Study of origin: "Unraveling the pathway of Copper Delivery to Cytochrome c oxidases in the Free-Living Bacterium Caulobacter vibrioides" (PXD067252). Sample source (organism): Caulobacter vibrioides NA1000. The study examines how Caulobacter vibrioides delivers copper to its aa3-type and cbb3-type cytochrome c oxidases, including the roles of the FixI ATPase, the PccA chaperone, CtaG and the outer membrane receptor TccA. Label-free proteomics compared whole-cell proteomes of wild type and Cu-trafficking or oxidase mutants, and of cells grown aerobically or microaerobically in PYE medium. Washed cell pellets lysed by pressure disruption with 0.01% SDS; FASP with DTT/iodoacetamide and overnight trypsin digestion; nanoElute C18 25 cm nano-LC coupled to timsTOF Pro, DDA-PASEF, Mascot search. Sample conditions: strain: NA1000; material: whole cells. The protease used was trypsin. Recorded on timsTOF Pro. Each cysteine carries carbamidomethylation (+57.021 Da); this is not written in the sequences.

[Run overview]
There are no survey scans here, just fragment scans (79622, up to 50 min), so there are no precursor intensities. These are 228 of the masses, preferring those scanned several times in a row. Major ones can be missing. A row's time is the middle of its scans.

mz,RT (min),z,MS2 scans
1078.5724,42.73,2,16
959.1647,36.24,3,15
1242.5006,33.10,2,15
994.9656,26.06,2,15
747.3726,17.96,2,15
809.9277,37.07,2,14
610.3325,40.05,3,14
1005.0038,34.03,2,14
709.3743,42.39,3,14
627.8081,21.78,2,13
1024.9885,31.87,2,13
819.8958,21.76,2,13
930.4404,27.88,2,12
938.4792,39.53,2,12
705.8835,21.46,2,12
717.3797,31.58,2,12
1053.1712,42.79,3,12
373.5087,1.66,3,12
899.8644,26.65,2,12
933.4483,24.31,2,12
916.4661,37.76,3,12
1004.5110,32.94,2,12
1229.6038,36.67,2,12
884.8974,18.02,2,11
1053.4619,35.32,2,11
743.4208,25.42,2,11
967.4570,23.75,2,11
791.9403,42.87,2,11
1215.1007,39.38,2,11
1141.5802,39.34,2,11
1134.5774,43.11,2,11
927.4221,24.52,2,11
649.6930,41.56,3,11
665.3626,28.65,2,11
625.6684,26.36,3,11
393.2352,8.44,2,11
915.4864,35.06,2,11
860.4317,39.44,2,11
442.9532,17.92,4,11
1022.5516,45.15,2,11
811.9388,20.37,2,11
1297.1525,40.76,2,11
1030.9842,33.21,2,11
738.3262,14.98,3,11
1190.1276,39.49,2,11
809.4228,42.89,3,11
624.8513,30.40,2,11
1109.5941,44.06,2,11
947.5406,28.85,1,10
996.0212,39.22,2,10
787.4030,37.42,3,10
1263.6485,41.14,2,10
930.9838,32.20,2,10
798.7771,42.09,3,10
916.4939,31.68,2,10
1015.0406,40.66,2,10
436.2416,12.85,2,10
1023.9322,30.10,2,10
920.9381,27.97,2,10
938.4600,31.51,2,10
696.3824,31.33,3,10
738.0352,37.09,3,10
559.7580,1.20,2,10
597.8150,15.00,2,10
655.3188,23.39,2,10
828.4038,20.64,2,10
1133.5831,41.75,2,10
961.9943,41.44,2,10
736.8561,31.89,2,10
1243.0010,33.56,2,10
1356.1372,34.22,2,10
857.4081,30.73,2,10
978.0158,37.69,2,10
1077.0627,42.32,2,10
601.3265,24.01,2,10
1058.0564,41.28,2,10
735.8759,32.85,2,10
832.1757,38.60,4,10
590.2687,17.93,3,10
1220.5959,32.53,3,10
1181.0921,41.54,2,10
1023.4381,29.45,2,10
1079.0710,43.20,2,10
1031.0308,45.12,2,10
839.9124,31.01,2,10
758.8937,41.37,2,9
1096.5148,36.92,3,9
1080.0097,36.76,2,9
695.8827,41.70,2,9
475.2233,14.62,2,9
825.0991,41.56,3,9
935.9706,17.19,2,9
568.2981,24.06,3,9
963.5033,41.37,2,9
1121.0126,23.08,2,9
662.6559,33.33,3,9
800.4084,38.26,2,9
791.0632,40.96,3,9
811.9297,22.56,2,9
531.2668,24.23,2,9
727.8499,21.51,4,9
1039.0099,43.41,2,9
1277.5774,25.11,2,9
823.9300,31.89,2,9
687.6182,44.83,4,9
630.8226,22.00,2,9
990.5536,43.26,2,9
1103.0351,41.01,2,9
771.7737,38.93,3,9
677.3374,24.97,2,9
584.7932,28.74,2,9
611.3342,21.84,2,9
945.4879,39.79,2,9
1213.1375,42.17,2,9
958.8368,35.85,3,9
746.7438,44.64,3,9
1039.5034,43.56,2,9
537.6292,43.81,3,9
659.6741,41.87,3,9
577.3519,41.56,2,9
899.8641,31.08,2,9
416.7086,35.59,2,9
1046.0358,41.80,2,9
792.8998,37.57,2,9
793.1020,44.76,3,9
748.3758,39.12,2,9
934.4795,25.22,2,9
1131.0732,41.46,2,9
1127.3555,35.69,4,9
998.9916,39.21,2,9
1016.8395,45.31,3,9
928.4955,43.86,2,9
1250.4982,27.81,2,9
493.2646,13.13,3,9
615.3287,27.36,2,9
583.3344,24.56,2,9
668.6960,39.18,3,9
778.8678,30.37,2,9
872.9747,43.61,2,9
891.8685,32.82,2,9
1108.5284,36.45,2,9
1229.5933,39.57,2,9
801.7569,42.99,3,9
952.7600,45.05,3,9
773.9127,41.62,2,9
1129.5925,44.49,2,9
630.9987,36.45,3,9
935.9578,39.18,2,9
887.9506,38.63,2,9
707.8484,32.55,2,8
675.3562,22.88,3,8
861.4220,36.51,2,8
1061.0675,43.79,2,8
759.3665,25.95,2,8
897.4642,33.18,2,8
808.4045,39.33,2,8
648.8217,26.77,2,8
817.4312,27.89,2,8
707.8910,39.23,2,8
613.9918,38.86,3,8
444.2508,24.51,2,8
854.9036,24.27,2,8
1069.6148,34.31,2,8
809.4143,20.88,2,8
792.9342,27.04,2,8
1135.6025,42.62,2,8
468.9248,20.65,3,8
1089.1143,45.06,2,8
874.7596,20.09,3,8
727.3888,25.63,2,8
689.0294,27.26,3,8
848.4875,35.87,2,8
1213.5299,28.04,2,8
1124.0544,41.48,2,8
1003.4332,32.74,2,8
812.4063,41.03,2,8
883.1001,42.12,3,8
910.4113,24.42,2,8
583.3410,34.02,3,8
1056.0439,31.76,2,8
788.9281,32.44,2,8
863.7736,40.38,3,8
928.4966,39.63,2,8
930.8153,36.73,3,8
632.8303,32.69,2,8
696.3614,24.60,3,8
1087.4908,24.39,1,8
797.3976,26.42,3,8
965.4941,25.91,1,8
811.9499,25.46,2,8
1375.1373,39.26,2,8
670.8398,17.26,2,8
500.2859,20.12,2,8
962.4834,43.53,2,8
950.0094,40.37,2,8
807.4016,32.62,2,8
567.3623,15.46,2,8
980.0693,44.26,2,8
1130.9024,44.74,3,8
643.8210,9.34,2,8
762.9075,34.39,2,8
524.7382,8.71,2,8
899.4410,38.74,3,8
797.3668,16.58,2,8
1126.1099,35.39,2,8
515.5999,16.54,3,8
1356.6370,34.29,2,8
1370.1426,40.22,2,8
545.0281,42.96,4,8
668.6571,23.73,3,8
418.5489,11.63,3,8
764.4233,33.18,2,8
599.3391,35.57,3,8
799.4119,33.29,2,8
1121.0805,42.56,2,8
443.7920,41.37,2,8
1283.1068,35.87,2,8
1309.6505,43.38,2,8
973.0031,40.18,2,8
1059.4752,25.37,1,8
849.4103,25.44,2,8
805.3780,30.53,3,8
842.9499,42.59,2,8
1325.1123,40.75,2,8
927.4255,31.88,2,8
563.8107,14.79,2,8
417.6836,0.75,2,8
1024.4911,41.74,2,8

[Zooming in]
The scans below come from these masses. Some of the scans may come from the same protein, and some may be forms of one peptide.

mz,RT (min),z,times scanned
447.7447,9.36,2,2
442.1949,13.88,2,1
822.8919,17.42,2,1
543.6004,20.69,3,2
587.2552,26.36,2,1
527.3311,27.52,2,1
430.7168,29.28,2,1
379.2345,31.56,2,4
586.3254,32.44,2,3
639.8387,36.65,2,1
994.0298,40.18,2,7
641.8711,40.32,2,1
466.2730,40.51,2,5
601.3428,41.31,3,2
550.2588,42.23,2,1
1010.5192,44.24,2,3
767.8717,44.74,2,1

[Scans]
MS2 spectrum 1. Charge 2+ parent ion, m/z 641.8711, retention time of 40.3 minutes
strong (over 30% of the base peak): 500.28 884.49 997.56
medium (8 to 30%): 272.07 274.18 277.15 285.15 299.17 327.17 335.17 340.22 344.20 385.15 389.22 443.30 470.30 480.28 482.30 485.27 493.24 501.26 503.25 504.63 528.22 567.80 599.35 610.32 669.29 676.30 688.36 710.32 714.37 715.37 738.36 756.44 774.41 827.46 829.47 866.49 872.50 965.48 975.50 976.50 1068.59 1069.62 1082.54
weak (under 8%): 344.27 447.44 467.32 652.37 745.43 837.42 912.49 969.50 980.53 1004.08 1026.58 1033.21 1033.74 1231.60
Labelled peaks:
y2 +VR: 274.18
y4 +PE: 500.28
y5 +V: 599.35
y6 +D: 714.37
y7 +L: 827.46
y8 +G: 884.49
y9 +L: 997.56
y10 +A: 1068.59
y8-H2O: 866.49
y9-NH3: 980.53
Ranked matches:
- TIALGLDVPEVR, probability 0.99
From: Tetratricopeptide repeat-containing 2OG-Fe(II) oxygenase (CCNA_02909, A0A0H3CAZ9)

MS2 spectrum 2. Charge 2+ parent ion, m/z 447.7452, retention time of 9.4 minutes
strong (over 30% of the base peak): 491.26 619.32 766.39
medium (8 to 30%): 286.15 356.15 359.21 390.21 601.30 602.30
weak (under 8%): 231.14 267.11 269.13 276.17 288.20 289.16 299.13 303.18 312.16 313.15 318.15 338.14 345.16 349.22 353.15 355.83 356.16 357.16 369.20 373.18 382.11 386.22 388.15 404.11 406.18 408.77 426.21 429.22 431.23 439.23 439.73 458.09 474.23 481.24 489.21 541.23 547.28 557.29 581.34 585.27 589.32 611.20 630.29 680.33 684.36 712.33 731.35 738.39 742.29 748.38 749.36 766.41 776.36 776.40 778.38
Labelled peaks:
y2 +QR: 303.18
y3 +S: 390.21
y4 +T: 491.26
y5 +Q: 619.32
y6 +F: 766.39
b2 +KF: 276.17
y2-NH3: 286.15
y4-NH3: 474.23
y5-H2O: 601.30
y6-H2O: 748.38
y6-NH3: 749.36
b3-H2O: 386.22
prec-NH3^2: 439.23
Ranked matches:
- KFQTSQR, probability 0.98
From: Bacterial ceramide synthase (bcerS, A0A0H3C8X0)

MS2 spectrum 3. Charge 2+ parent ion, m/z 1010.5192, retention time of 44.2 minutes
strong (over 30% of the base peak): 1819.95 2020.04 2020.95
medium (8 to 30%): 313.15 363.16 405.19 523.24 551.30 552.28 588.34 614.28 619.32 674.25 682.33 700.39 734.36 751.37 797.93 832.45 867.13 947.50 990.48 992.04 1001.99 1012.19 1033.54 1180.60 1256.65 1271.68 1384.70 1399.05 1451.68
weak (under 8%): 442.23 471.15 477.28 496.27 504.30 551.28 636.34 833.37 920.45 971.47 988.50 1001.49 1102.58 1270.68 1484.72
Labelled peaks:
y9: 988.50
y10^2 +L: 551.30
y15^2: 797.93
y18 +PGA: 1819.95
b6: 523.24
b7 +L: 636.34
b8 +D: 751.37
b15: 1384.70
y9-NH3: 971.47
prec-NH3^2: 1001.99
prec: 2020.04
internal SAFG: 363.16
internal PGAPLD: 551.28
Ranked matches:
- EAPGAPLDPALPPASAFGWR, probability 0.90
From: Capsular polysaccharide biosynthesis protein (CCNA_00668, A0A0H3C7I7)

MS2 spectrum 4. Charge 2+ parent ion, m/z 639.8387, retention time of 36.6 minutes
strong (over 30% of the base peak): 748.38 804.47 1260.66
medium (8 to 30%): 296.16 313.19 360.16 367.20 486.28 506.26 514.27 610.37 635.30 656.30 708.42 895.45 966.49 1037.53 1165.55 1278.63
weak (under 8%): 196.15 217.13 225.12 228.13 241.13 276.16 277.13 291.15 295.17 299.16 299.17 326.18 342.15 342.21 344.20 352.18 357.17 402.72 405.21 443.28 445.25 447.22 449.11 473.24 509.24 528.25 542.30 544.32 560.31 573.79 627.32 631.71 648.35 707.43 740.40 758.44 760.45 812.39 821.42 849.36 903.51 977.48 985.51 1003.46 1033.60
Labelled peaks:
y2 +TR: 276.16
y3 +E: 405.21
y4 +T: 506.26
y5 +E: 635.30
y6 +L: 748.38
y7 +F: 895.45
y8 +A: 966.49
y9 +A: 1037.53
b3 +QLA: 313.19
b3-H2O: 295.17
b3-NH3: 296.16
b4-NH3: 367.20
b5-NH3: 514.27
b9-H2O: 985.51
Ranked matches:
- QLAAFLETETR, probability 0.99
From: TetR-family transcriptional regulator (CCNA_03832, A0A0H3CE71)

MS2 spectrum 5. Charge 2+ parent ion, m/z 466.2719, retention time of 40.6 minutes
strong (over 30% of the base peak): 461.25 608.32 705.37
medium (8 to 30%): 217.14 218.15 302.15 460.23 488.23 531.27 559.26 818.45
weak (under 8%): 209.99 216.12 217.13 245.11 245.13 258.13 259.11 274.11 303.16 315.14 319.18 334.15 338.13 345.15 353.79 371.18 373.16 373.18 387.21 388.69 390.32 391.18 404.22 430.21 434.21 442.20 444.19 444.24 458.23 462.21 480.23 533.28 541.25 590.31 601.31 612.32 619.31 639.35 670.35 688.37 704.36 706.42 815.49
Labelled peaks:
y2 +AK: 218.15
y3 +W: 404.22
y4 +G: 461.25
y5 +F: 608.32
y6 +P: 705.37
y7 +L: 818.45
y3-NH3: 387.21
internal PF: 245.13
internal PFG: 302.15
internal FGWA: 462.21
internal PFGW: 488.23
internal PFGWA: 559.26
Ranked matches:
- LLPFGWAK, probability 0.99
From: Bacterial ceramide synthase (bcerS, A0A0H3C8X0)

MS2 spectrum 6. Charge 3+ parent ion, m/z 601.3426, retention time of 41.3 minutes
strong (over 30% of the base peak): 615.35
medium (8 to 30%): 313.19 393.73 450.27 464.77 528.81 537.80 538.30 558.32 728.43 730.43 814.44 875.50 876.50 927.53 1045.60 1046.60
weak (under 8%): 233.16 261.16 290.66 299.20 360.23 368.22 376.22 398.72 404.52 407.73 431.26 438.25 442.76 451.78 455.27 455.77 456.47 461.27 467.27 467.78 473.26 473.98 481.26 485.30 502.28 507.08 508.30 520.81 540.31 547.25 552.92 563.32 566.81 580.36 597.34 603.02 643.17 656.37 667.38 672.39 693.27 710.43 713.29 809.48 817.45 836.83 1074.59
Labelled peaks: none
Ranked matches: not identified

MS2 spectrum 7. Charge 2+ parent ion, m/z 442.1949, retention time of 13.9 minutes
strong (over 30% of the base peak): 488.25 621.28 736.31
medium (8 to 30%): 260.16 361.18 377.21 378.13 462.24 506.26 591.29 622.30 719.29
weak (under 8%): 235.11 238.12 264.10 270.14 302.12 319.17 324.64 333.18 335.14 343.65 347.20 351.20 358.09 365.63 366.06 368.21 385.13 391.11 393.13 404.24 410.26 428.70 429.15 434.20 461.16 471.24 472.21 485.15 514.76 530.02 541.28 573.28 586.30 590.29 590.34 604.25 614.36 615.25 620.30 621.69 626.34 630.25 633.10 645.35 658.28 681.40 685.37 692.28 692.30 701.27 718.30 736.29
Labelled peaks:
y3 +TTR: 377.21
y4 +E: 506.26
y5 +D: 621.28
y6 +D: 736.31
b3 +FDD: 378.13
y4-H2O: 488.25
y5-NH3: 604.25
y6-H2O: 718.30
a2: 235.11
Ranked matches:
- FDDETTR, probability 0.99
From: Tetratricopeptide repeat-containing 2OG-Fe(II) oxygenase (CCNA_02909, A0A0H3CAZ9)

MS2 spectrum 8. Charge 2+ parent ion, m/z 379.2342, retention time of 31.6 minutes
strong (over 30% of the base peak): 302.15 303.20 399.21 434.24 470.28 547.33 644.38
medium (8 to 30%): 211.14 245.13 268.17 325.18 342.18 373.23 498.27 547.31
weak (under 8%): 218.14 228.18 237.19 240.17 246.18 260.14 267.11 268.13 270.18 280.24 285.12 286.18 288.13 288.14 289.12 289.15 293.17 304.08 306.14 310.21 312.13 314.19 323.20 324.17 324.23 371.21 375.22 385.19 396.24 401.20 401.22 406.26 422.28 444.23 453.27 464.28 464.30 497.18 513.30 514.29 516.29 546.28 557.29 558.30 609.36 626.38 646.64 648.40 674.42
Labelled peaks:
y2 +VK: 246.18
y3 +G: 303.20
y4 +M: 434.24
y5 +L: 547.33
y6 +P: 644.38
b2 +IP: 211.14
b3 +L: 324.23
y3-NH3: 286.18
internal LM: 245.13
internal MGV: 288.14
internal LMG: 302.15
internal PLM: 342.18
internal PLMG: 399.21
internal LMGV: 401.22
internal PLMGV: 498.27
Ranked matches:
- IPLMGVK, probability 0.99
From: Bacterial ceramide synthase (bcerS, A0A0H3C8X0)

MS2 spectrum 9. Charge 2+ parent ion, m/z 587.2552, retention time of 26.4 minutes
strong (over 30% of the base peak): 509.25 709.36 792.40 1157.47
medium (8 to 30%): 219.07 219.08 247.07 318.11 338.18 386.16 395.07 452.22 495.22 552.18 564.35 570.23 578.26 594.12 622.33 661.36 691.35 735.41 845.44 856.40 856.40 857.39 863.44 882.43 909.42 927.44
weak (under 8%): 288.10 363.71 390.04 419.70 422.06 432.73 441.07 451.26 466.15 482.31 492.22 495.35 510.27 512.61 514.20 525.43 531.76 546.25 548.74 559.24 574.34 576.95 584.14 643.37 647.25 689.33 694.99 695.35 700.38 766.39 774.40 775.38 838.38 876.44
Labelled peaks:
y3 +YNR: 452.22
y4 +G: 509.25
y5 +L: 622.33
y6 +S: 709.36
y7 +M(ox): 856.40
y8 +A: 927.44
b2 +DM: 247.07
b5 +AM(ox)S: 552.18
y4-NH3: 492.22
y6-H2O: 691.35
y7-CH4SO: 792.40
y7-H2O: 838.38
y7-H2O^2: 419.70
y8-CH4SO: 863.44
y8-H2O: 909.42
b6-H2O: 647.25
a2: 219.08
Ranked matches:
- DMAM(ox)SLGYNR, probability 0.99
From: Bacterial ceramide synthase (bcerS, A0A0H3C8X0)

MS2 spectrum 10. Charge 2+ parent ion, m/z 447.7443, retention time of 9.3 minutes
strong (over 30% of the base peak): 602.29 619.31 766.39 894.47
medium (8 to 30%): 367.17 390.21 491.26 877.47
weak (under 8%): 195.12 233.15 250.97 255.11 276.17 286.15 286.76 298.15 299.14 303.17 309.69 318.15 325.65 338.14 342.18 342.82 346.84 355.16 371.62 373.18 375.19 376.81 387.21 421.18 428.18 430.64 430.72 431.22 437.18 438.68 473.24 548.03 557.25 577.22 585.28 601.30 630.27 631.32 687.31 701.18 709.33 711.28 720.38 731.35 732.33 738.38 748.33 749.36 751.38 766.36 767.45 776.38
The same precursor as scan 2 and at about the same time. The peaks in common include scan 2's b2, y2, y3, y4, y5 and y6.
Labelled peaks:
y2 +QR: 303.17
y3 +S: 390.21
y4 +T: 491.26
y5 +Q: 619.31
y6 +F: 766.39
b2 +KF: 276.17
b6: 720.38
y2-NH3: 286.15
y3-NH3: 373.18
y4-H2O: 473.24
y5-H2O: 601.30
y5-NH3: 602.29
y6-NH3: 749.36
y6-NH3^2: 375.19
b3-NH3: 387.21
Ranked matches:
- KFQTSQR, probability 0.99
From: Bacterial ceramide synthase (bcerS, A0A0H3C8X0)

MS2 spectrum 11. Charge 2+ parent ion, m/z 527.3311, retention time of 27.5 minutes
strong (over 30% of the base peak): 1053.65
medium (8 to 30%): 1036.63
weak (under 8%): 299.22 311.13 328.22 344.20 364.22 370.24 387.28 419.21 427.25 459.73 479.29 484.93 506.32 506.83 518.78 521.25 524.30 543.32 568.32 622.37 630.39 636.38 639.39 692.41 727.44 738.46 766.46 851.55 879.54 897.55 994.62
Labelled peaks:
y3 +VLR: 387.28
y6 +SGV: 630.39
y7 +P: 727.44
y7^2: 364.22
y9 +GL: 897.55
b6: 568.32
b8 +VV: 766.46
b9 +L: 879.54
y3-NH3: 370.24
a3: 299.22
a8: 738.46
a9: 851.55
prec: 1053.65
Ranked matches:
- RGLPSGVVLR, probability 0.90
From: Bacterial ceramide synthase (bcerS, A0A0H3C8X0)

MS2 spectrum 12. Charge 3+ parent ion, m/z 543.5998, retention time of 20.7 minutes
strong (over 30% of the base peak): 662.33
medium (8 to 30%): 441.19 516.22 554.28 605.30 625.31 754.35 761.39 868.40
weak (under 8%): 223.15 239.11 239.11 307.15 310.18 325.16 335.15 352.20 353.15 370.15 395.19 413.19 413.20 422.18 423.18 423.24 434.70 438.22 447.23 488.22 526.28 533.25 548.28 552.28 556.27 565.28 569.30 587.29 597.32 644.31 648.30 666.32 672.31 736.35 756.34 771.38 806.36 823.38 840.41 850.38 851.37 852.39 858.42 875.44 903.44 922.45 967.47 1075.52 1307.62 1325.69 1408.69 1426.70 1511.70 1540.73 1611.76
Labelled peaks:
y2 +YK: 310.18
y3 +H: 447.23
y4 +T: 548.28
y5 +G: 605.30
y6 +G: 662.33
y7 +V: 761.39
y8 +N: 875.44
y8^2: 438.22
y10 +AE: 1075.52
y13 +THI: 1426.70
b4: 441.19
b5 +I: 554.28
b6 +A: 625.31
b7 +E: 754.35
b8 +N: 868.40
b8^2: 434.70
b9 +V: 967.47
y5-H2O: 587.29
y6-H2O: 644.31
y8-NH3: 858.42
y13-H2O: 1408.69
y14-NH3: 1540.73
b4-H2O: 423.18
b7-H2O: 736.35
b8-H2O: 850.38
b8-NH3: 851.37
a5: 526.28
a6: 597.32
a8: 840.41
internal TH: 239.11
internal THI: 352.20
internal MTH: 370.15
internal THIA: 423.24
Ranked matches:
- AMTHIAENVGGTHYK, probability 0.99
From: Bacterial ceramide synthase (bcerS, A0A0H3C8X0)

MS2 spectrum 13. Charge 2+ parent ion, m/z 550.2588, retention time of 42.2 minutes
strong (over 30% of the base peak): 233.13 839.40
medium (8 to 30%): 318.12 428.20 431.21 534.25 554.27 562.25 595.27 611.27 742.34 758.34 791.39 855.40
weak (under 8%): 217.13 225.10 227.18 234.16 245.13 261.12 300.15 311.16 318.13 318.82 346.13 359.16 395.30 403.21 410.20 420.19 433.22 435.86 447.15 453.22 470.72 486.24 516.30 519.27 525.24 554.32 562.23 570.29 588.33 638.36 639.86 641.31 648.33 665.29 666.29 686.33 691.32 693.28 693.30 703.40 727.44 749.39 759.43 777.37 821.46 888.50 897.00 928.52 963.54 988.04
Labelled peaks:
y4: 595.27
y5 +F: 742.34
y6 +P: 839.40
b2 +M(ox)L: 261.12
b5 +PFW: 691.32
a2: 233.13
internal PFW: 431.21
internal PFWM: 562.25
internal PFWMM: 693.28
Ranked matches:
- M(ox)LPFWMMK, probability 0.90
From: Bacterial ceramide synthase (bcerS, A0A0H3C8X0)

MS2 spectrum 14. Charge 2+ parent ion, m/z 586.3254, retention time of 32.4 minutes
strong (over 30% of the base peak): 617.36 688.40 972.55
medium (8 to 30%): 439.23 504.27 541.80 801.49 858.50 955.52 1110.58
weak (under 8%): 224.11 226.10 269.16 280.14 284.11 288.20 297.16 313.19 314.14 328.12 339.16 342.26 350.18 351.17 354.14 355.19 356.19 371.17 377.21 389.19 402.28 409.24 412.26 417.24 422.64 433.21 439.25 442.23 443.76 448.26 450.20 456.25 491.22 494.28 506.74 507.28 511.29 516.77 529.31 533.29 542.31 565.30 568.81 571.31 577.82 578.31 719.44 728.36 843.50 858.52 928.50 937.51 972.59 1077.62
Labelled peaks:
y2 +LR: 288.20
y3 +E: 417.24
y4 +S: 504.27
y5 +L: 617.36
y6 +A: 688.40
y7 +I: 801.49
y8 +G: 858.50
y9 +N: 972.55
b3 +AQN: 314.14
b4 +G: 371.17
y9-NH3: 955.52
y10-H2O^2: 541.80
b4-NH3: 354.14
prec-NH3^2: 577.82
internal NGIA: 356.19
Ranked matches:
- AQNGIALSELR, probability 0.99
From: Uncharacterized protein (CCNA_02363, A0A0H3CAG7)

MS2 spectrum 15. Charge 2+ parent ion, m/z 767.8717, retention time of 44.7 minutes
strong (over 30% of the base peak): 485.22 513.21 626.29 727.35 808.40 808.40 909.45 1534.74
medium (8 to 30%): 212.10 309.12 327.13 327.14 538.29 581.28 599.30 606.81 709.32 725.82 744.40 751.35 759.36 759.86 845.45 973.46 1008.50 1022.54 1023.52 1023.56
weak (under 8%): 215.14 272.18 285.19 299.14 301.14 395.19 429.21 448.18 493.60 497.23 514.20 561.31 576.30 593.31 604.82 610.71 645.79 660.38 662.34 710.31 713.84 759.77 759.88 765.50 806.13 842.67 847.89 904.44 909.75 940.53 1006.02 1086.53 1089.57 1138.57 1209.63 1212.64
Labelled peaks:
y6: 808.40
y7 +T: 909.45
y8 +I: 1022.54
y9^2 +W: 604.82
b3 +DPN: 327.13
b4 +W: 513.21
b5 +I: 626.29
b6 +T: 727.35
y6-CH4SO: 744.40
y7-CH4SO: 845.45
b3-H2O: 309.12
b6-H2O: 709.32
b6-NH3: 710.31
a4: 485.22
prec-NH3^2: 759.36
prec: 1534.74
internal PN: 212.10
internal IT: 215.14
Ranked matches:
- DPNWITPLFM(ox)ER, probability 0.90
From: Bacterial ceramide synthase (bcerS, A0A0H3C8X0)

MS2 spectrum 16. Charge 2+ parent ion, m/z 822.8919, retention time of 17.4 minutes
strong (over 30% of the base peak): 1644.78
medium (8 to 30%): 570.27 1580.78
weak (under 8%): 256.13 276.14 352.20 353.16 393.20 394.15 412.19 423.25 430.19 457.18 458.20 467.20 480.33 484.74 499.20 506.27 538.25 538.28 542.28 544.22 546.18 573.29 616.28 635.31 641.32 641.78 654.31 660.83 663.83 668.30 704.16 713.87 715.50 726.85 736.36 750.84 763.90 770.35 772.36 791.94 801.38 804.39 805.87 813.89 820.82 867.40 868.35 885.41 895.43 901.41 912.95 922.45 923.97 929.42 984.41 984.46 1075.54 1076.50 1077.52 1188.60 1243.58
Against scan 12, this peptide measures about 15.99 Da heavier. Recurring here: scan 12's y10. Moved by the same mass: scan 12's b4 to 457.18, b5 to 570.27, b7 to 770.35.
Labelled peaks:
y10: 1075.54
y10^2: 538.25
y11 +I: 1188.60
b4: 457.18
b5 +I: 570.27
b6 +A: 641.32
b7 +E: 770.35
b13^2: 668.30
a5: 542.28
prec-H2O^2: 813.89
prec: 1644.78
Ranked matches:
- AM(ox)THIAENVGGTHYK, probability 0.90
From: Bacterial ceramide synthase (bcerS, A0A0H3C8X0)

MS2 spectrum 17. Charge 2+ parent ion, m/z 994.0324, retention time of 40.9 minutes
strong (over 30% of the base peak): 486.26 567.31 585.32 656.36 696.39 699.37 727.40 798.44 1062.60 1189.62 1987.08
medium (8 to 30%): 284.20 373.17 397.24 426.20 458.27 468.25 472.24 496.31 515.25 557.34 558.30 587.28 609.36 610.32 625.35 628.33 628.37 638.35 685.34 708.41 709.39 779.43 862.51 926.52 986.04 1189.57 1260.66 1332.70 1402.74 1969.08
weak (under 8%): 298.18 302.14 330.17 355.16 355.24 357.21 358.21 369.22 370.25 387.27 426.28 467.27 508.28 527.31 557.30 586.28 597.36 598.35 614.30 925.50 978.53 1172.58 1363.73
Labelled peaks:
y3 +VLR: 387.27
y7: 862.51
y10 +PDD: 1189.62
y11 +A: 1260.66
y13 +AA: 1402.74
b3 +TAE: 302.14
b4 +A: 373.17
b5 +L: 486.26
b6 +V: 585.32
b7 +A: 656.36
b8 +A: 727.40
b9 +A: 798.44
y3-NH3: 370.25
b4-H2O: 355.16
b5-H2O: 468.25
b6-H2O: 567.31
b7-H2O: 638.35
b8-H2O: 709.39
a7: 628.37
internal ALV: 284.20
internal ALVA: 355.24
Ranked matches:
- TAEALVAAAPDDQYALVLR, probability 0.99
From: Tetratricopeptide repeat-containing 2OG-Fe(II) oxygenase (CCNA_02909, A0A0H3CAZ9)
Another precursor seems to contribute: SPIVVEATQPSAVLSVAYR, 2+, precursor 994.05. Ions: b3 298.18, b4 397.24, b5 496.31, b6 625.35, y6 708.41, b9 925.50, y10 1062.60

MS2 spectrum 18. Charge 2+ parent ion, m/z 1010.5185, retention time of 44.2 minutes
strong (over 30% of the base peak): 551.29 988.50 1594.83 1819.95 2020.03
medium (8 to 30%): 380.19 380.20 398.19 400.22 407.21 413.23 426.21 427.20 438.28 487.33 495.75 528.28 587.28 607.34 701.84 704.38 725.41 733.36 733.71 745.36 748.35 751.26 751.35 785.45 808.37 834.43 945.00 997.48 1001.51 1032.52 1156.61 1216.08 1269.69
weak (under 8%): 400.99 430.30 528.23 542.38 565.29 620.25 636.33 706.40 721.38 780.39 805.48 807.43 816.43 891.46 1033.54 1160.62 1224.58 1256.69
Same precursor as scan 3 and at about the same time. Recurring here: scan 3's b7, b8, y9, y10^2 and y18.
Labelled peaks:
y4: 565.29
y8: 891.46
y9 +P: 988.50
y10^2 +L: 551.29
y12 +PA: 1269.69
y15 +PLD: 1594.83
y18 +PGA: 1819.95
b5: 426.21
b7 +PL: 636.33
b8 +D: 751.35
b11 +PAL: 1032.52
b8-H2O: 733.36
prec-H2O^2: 1001.51
prec: 2020.03
internal PLDPAL: 607.34
Ranked matches:
- EAPGAPLDPALPPASAFGWR, probability 0.90
From: Capsular polysaccharide biosynthesis protein (CCNA_00668, A0A0H3C7I7)

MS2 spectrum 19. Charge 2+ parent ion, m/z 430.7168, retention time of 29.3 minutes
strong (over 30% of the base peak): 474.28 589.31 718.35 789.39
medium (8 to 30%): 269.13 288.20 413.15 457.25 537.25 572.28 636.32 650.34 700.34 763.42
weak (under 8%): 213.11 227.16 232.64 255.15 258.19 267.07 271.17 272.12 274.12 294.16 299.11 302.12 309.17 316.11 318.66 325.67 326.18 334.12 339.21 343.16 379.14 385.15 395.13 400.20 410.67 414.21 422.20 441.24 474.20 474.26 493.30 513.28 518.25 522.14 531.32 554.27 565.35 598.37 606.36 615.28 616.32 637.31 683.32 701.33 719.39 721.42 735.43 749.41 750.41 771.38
Labelled peaks:
y2 +LR: 288.20
y3 +W: 474.28
y4 +D: 589.31
y5 +E: 718.35
y6 +A: 789.39
b3 +AAE: 272.12
y2-NH3: 271.17
y3-NH3: 457.25
y4-NH3: 572.28
y5-H2O: 700.34
y5-NH3: 701.33
y6-H2O: 771.38
prec-NH3^2: 422.20
Ranked matches:
- AAEDWLR, probability 0.99
From: Bacterial ceramide synthase (bcerS, A0A0H3C8X0)

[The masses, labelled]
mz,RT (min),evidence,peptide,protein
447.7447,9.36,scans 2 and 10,KFQTSQR,bcerS
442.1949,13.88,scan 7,FDDETTR,Tetratricopeptide repeat-containing 2OG-Fe(II) oxygenase (A0A0H3CAZ9)
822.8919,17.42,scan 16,AM(ox)THIAENVGGTHYK,bcerS
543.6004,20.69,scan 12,AMTHIAENVGGTHYK,bcerS
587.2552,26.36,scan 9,DMAM(ox)SLGYNR,bcerS
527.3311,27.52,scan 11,RGLPSGVVLR,bcerS
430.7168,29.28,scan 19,AAEDWLR,bcerS
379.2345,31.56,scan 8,IPLMGVK,bcerS
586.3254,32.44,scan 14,AQNGIALSELR,Uncharacterized protein (A0A0H3CAG7)
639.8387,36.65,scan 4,QLAAFLETETR,TetR-family transcriptional regulator (A0A0H3CE71)
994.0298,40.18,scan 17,TAEALVAAAPDDQYALVLR,Tetratricopeptide repeat-containing 2OG-Fe(II) oxygenase (A0A0H3CAZ9)
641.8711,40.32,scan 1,TIALGLDVPEVR,Tetratricopeptide repeat-containing 2OG-Fe(II) oxygenase (A0A0H3CAZ9)
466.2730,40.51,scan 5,LLPFGWAK,bcerS
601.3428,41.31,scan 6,not assigned,-
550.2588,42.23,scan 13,M(ox)LPFWMMK,bcerS
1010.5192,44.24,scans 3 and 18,EAPGAPLDPALPPASAFGWR,Capsular polysaccharide biosynthesis protein (A0A0H3C7I7)
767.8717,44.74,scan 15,DPNWITPLFM(ox)ER,bcerS

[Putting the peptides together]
- Scans 1, 7 and 17: 3 peptides of Tetratricopeptide repeat-containing 2OG-Fe(II) oxygenase (CCNA_02909, A0A0H3CAZ9). These scans cover residues 96-107, 263-281 and 431-437 of its 497 residues.
- Scans 2, 5, 8, 9, 10, 11, 12, 13, 15, 16 and 19: 9 peptides of Bacterial ceramide synthase (bcerS, A0A0H3C8X0). These scans cover residues 35-46, 116-122, 199-208, 290-297, 312-318, 320-326, 329-336, 340-349 and 361-375 of its 384 residues.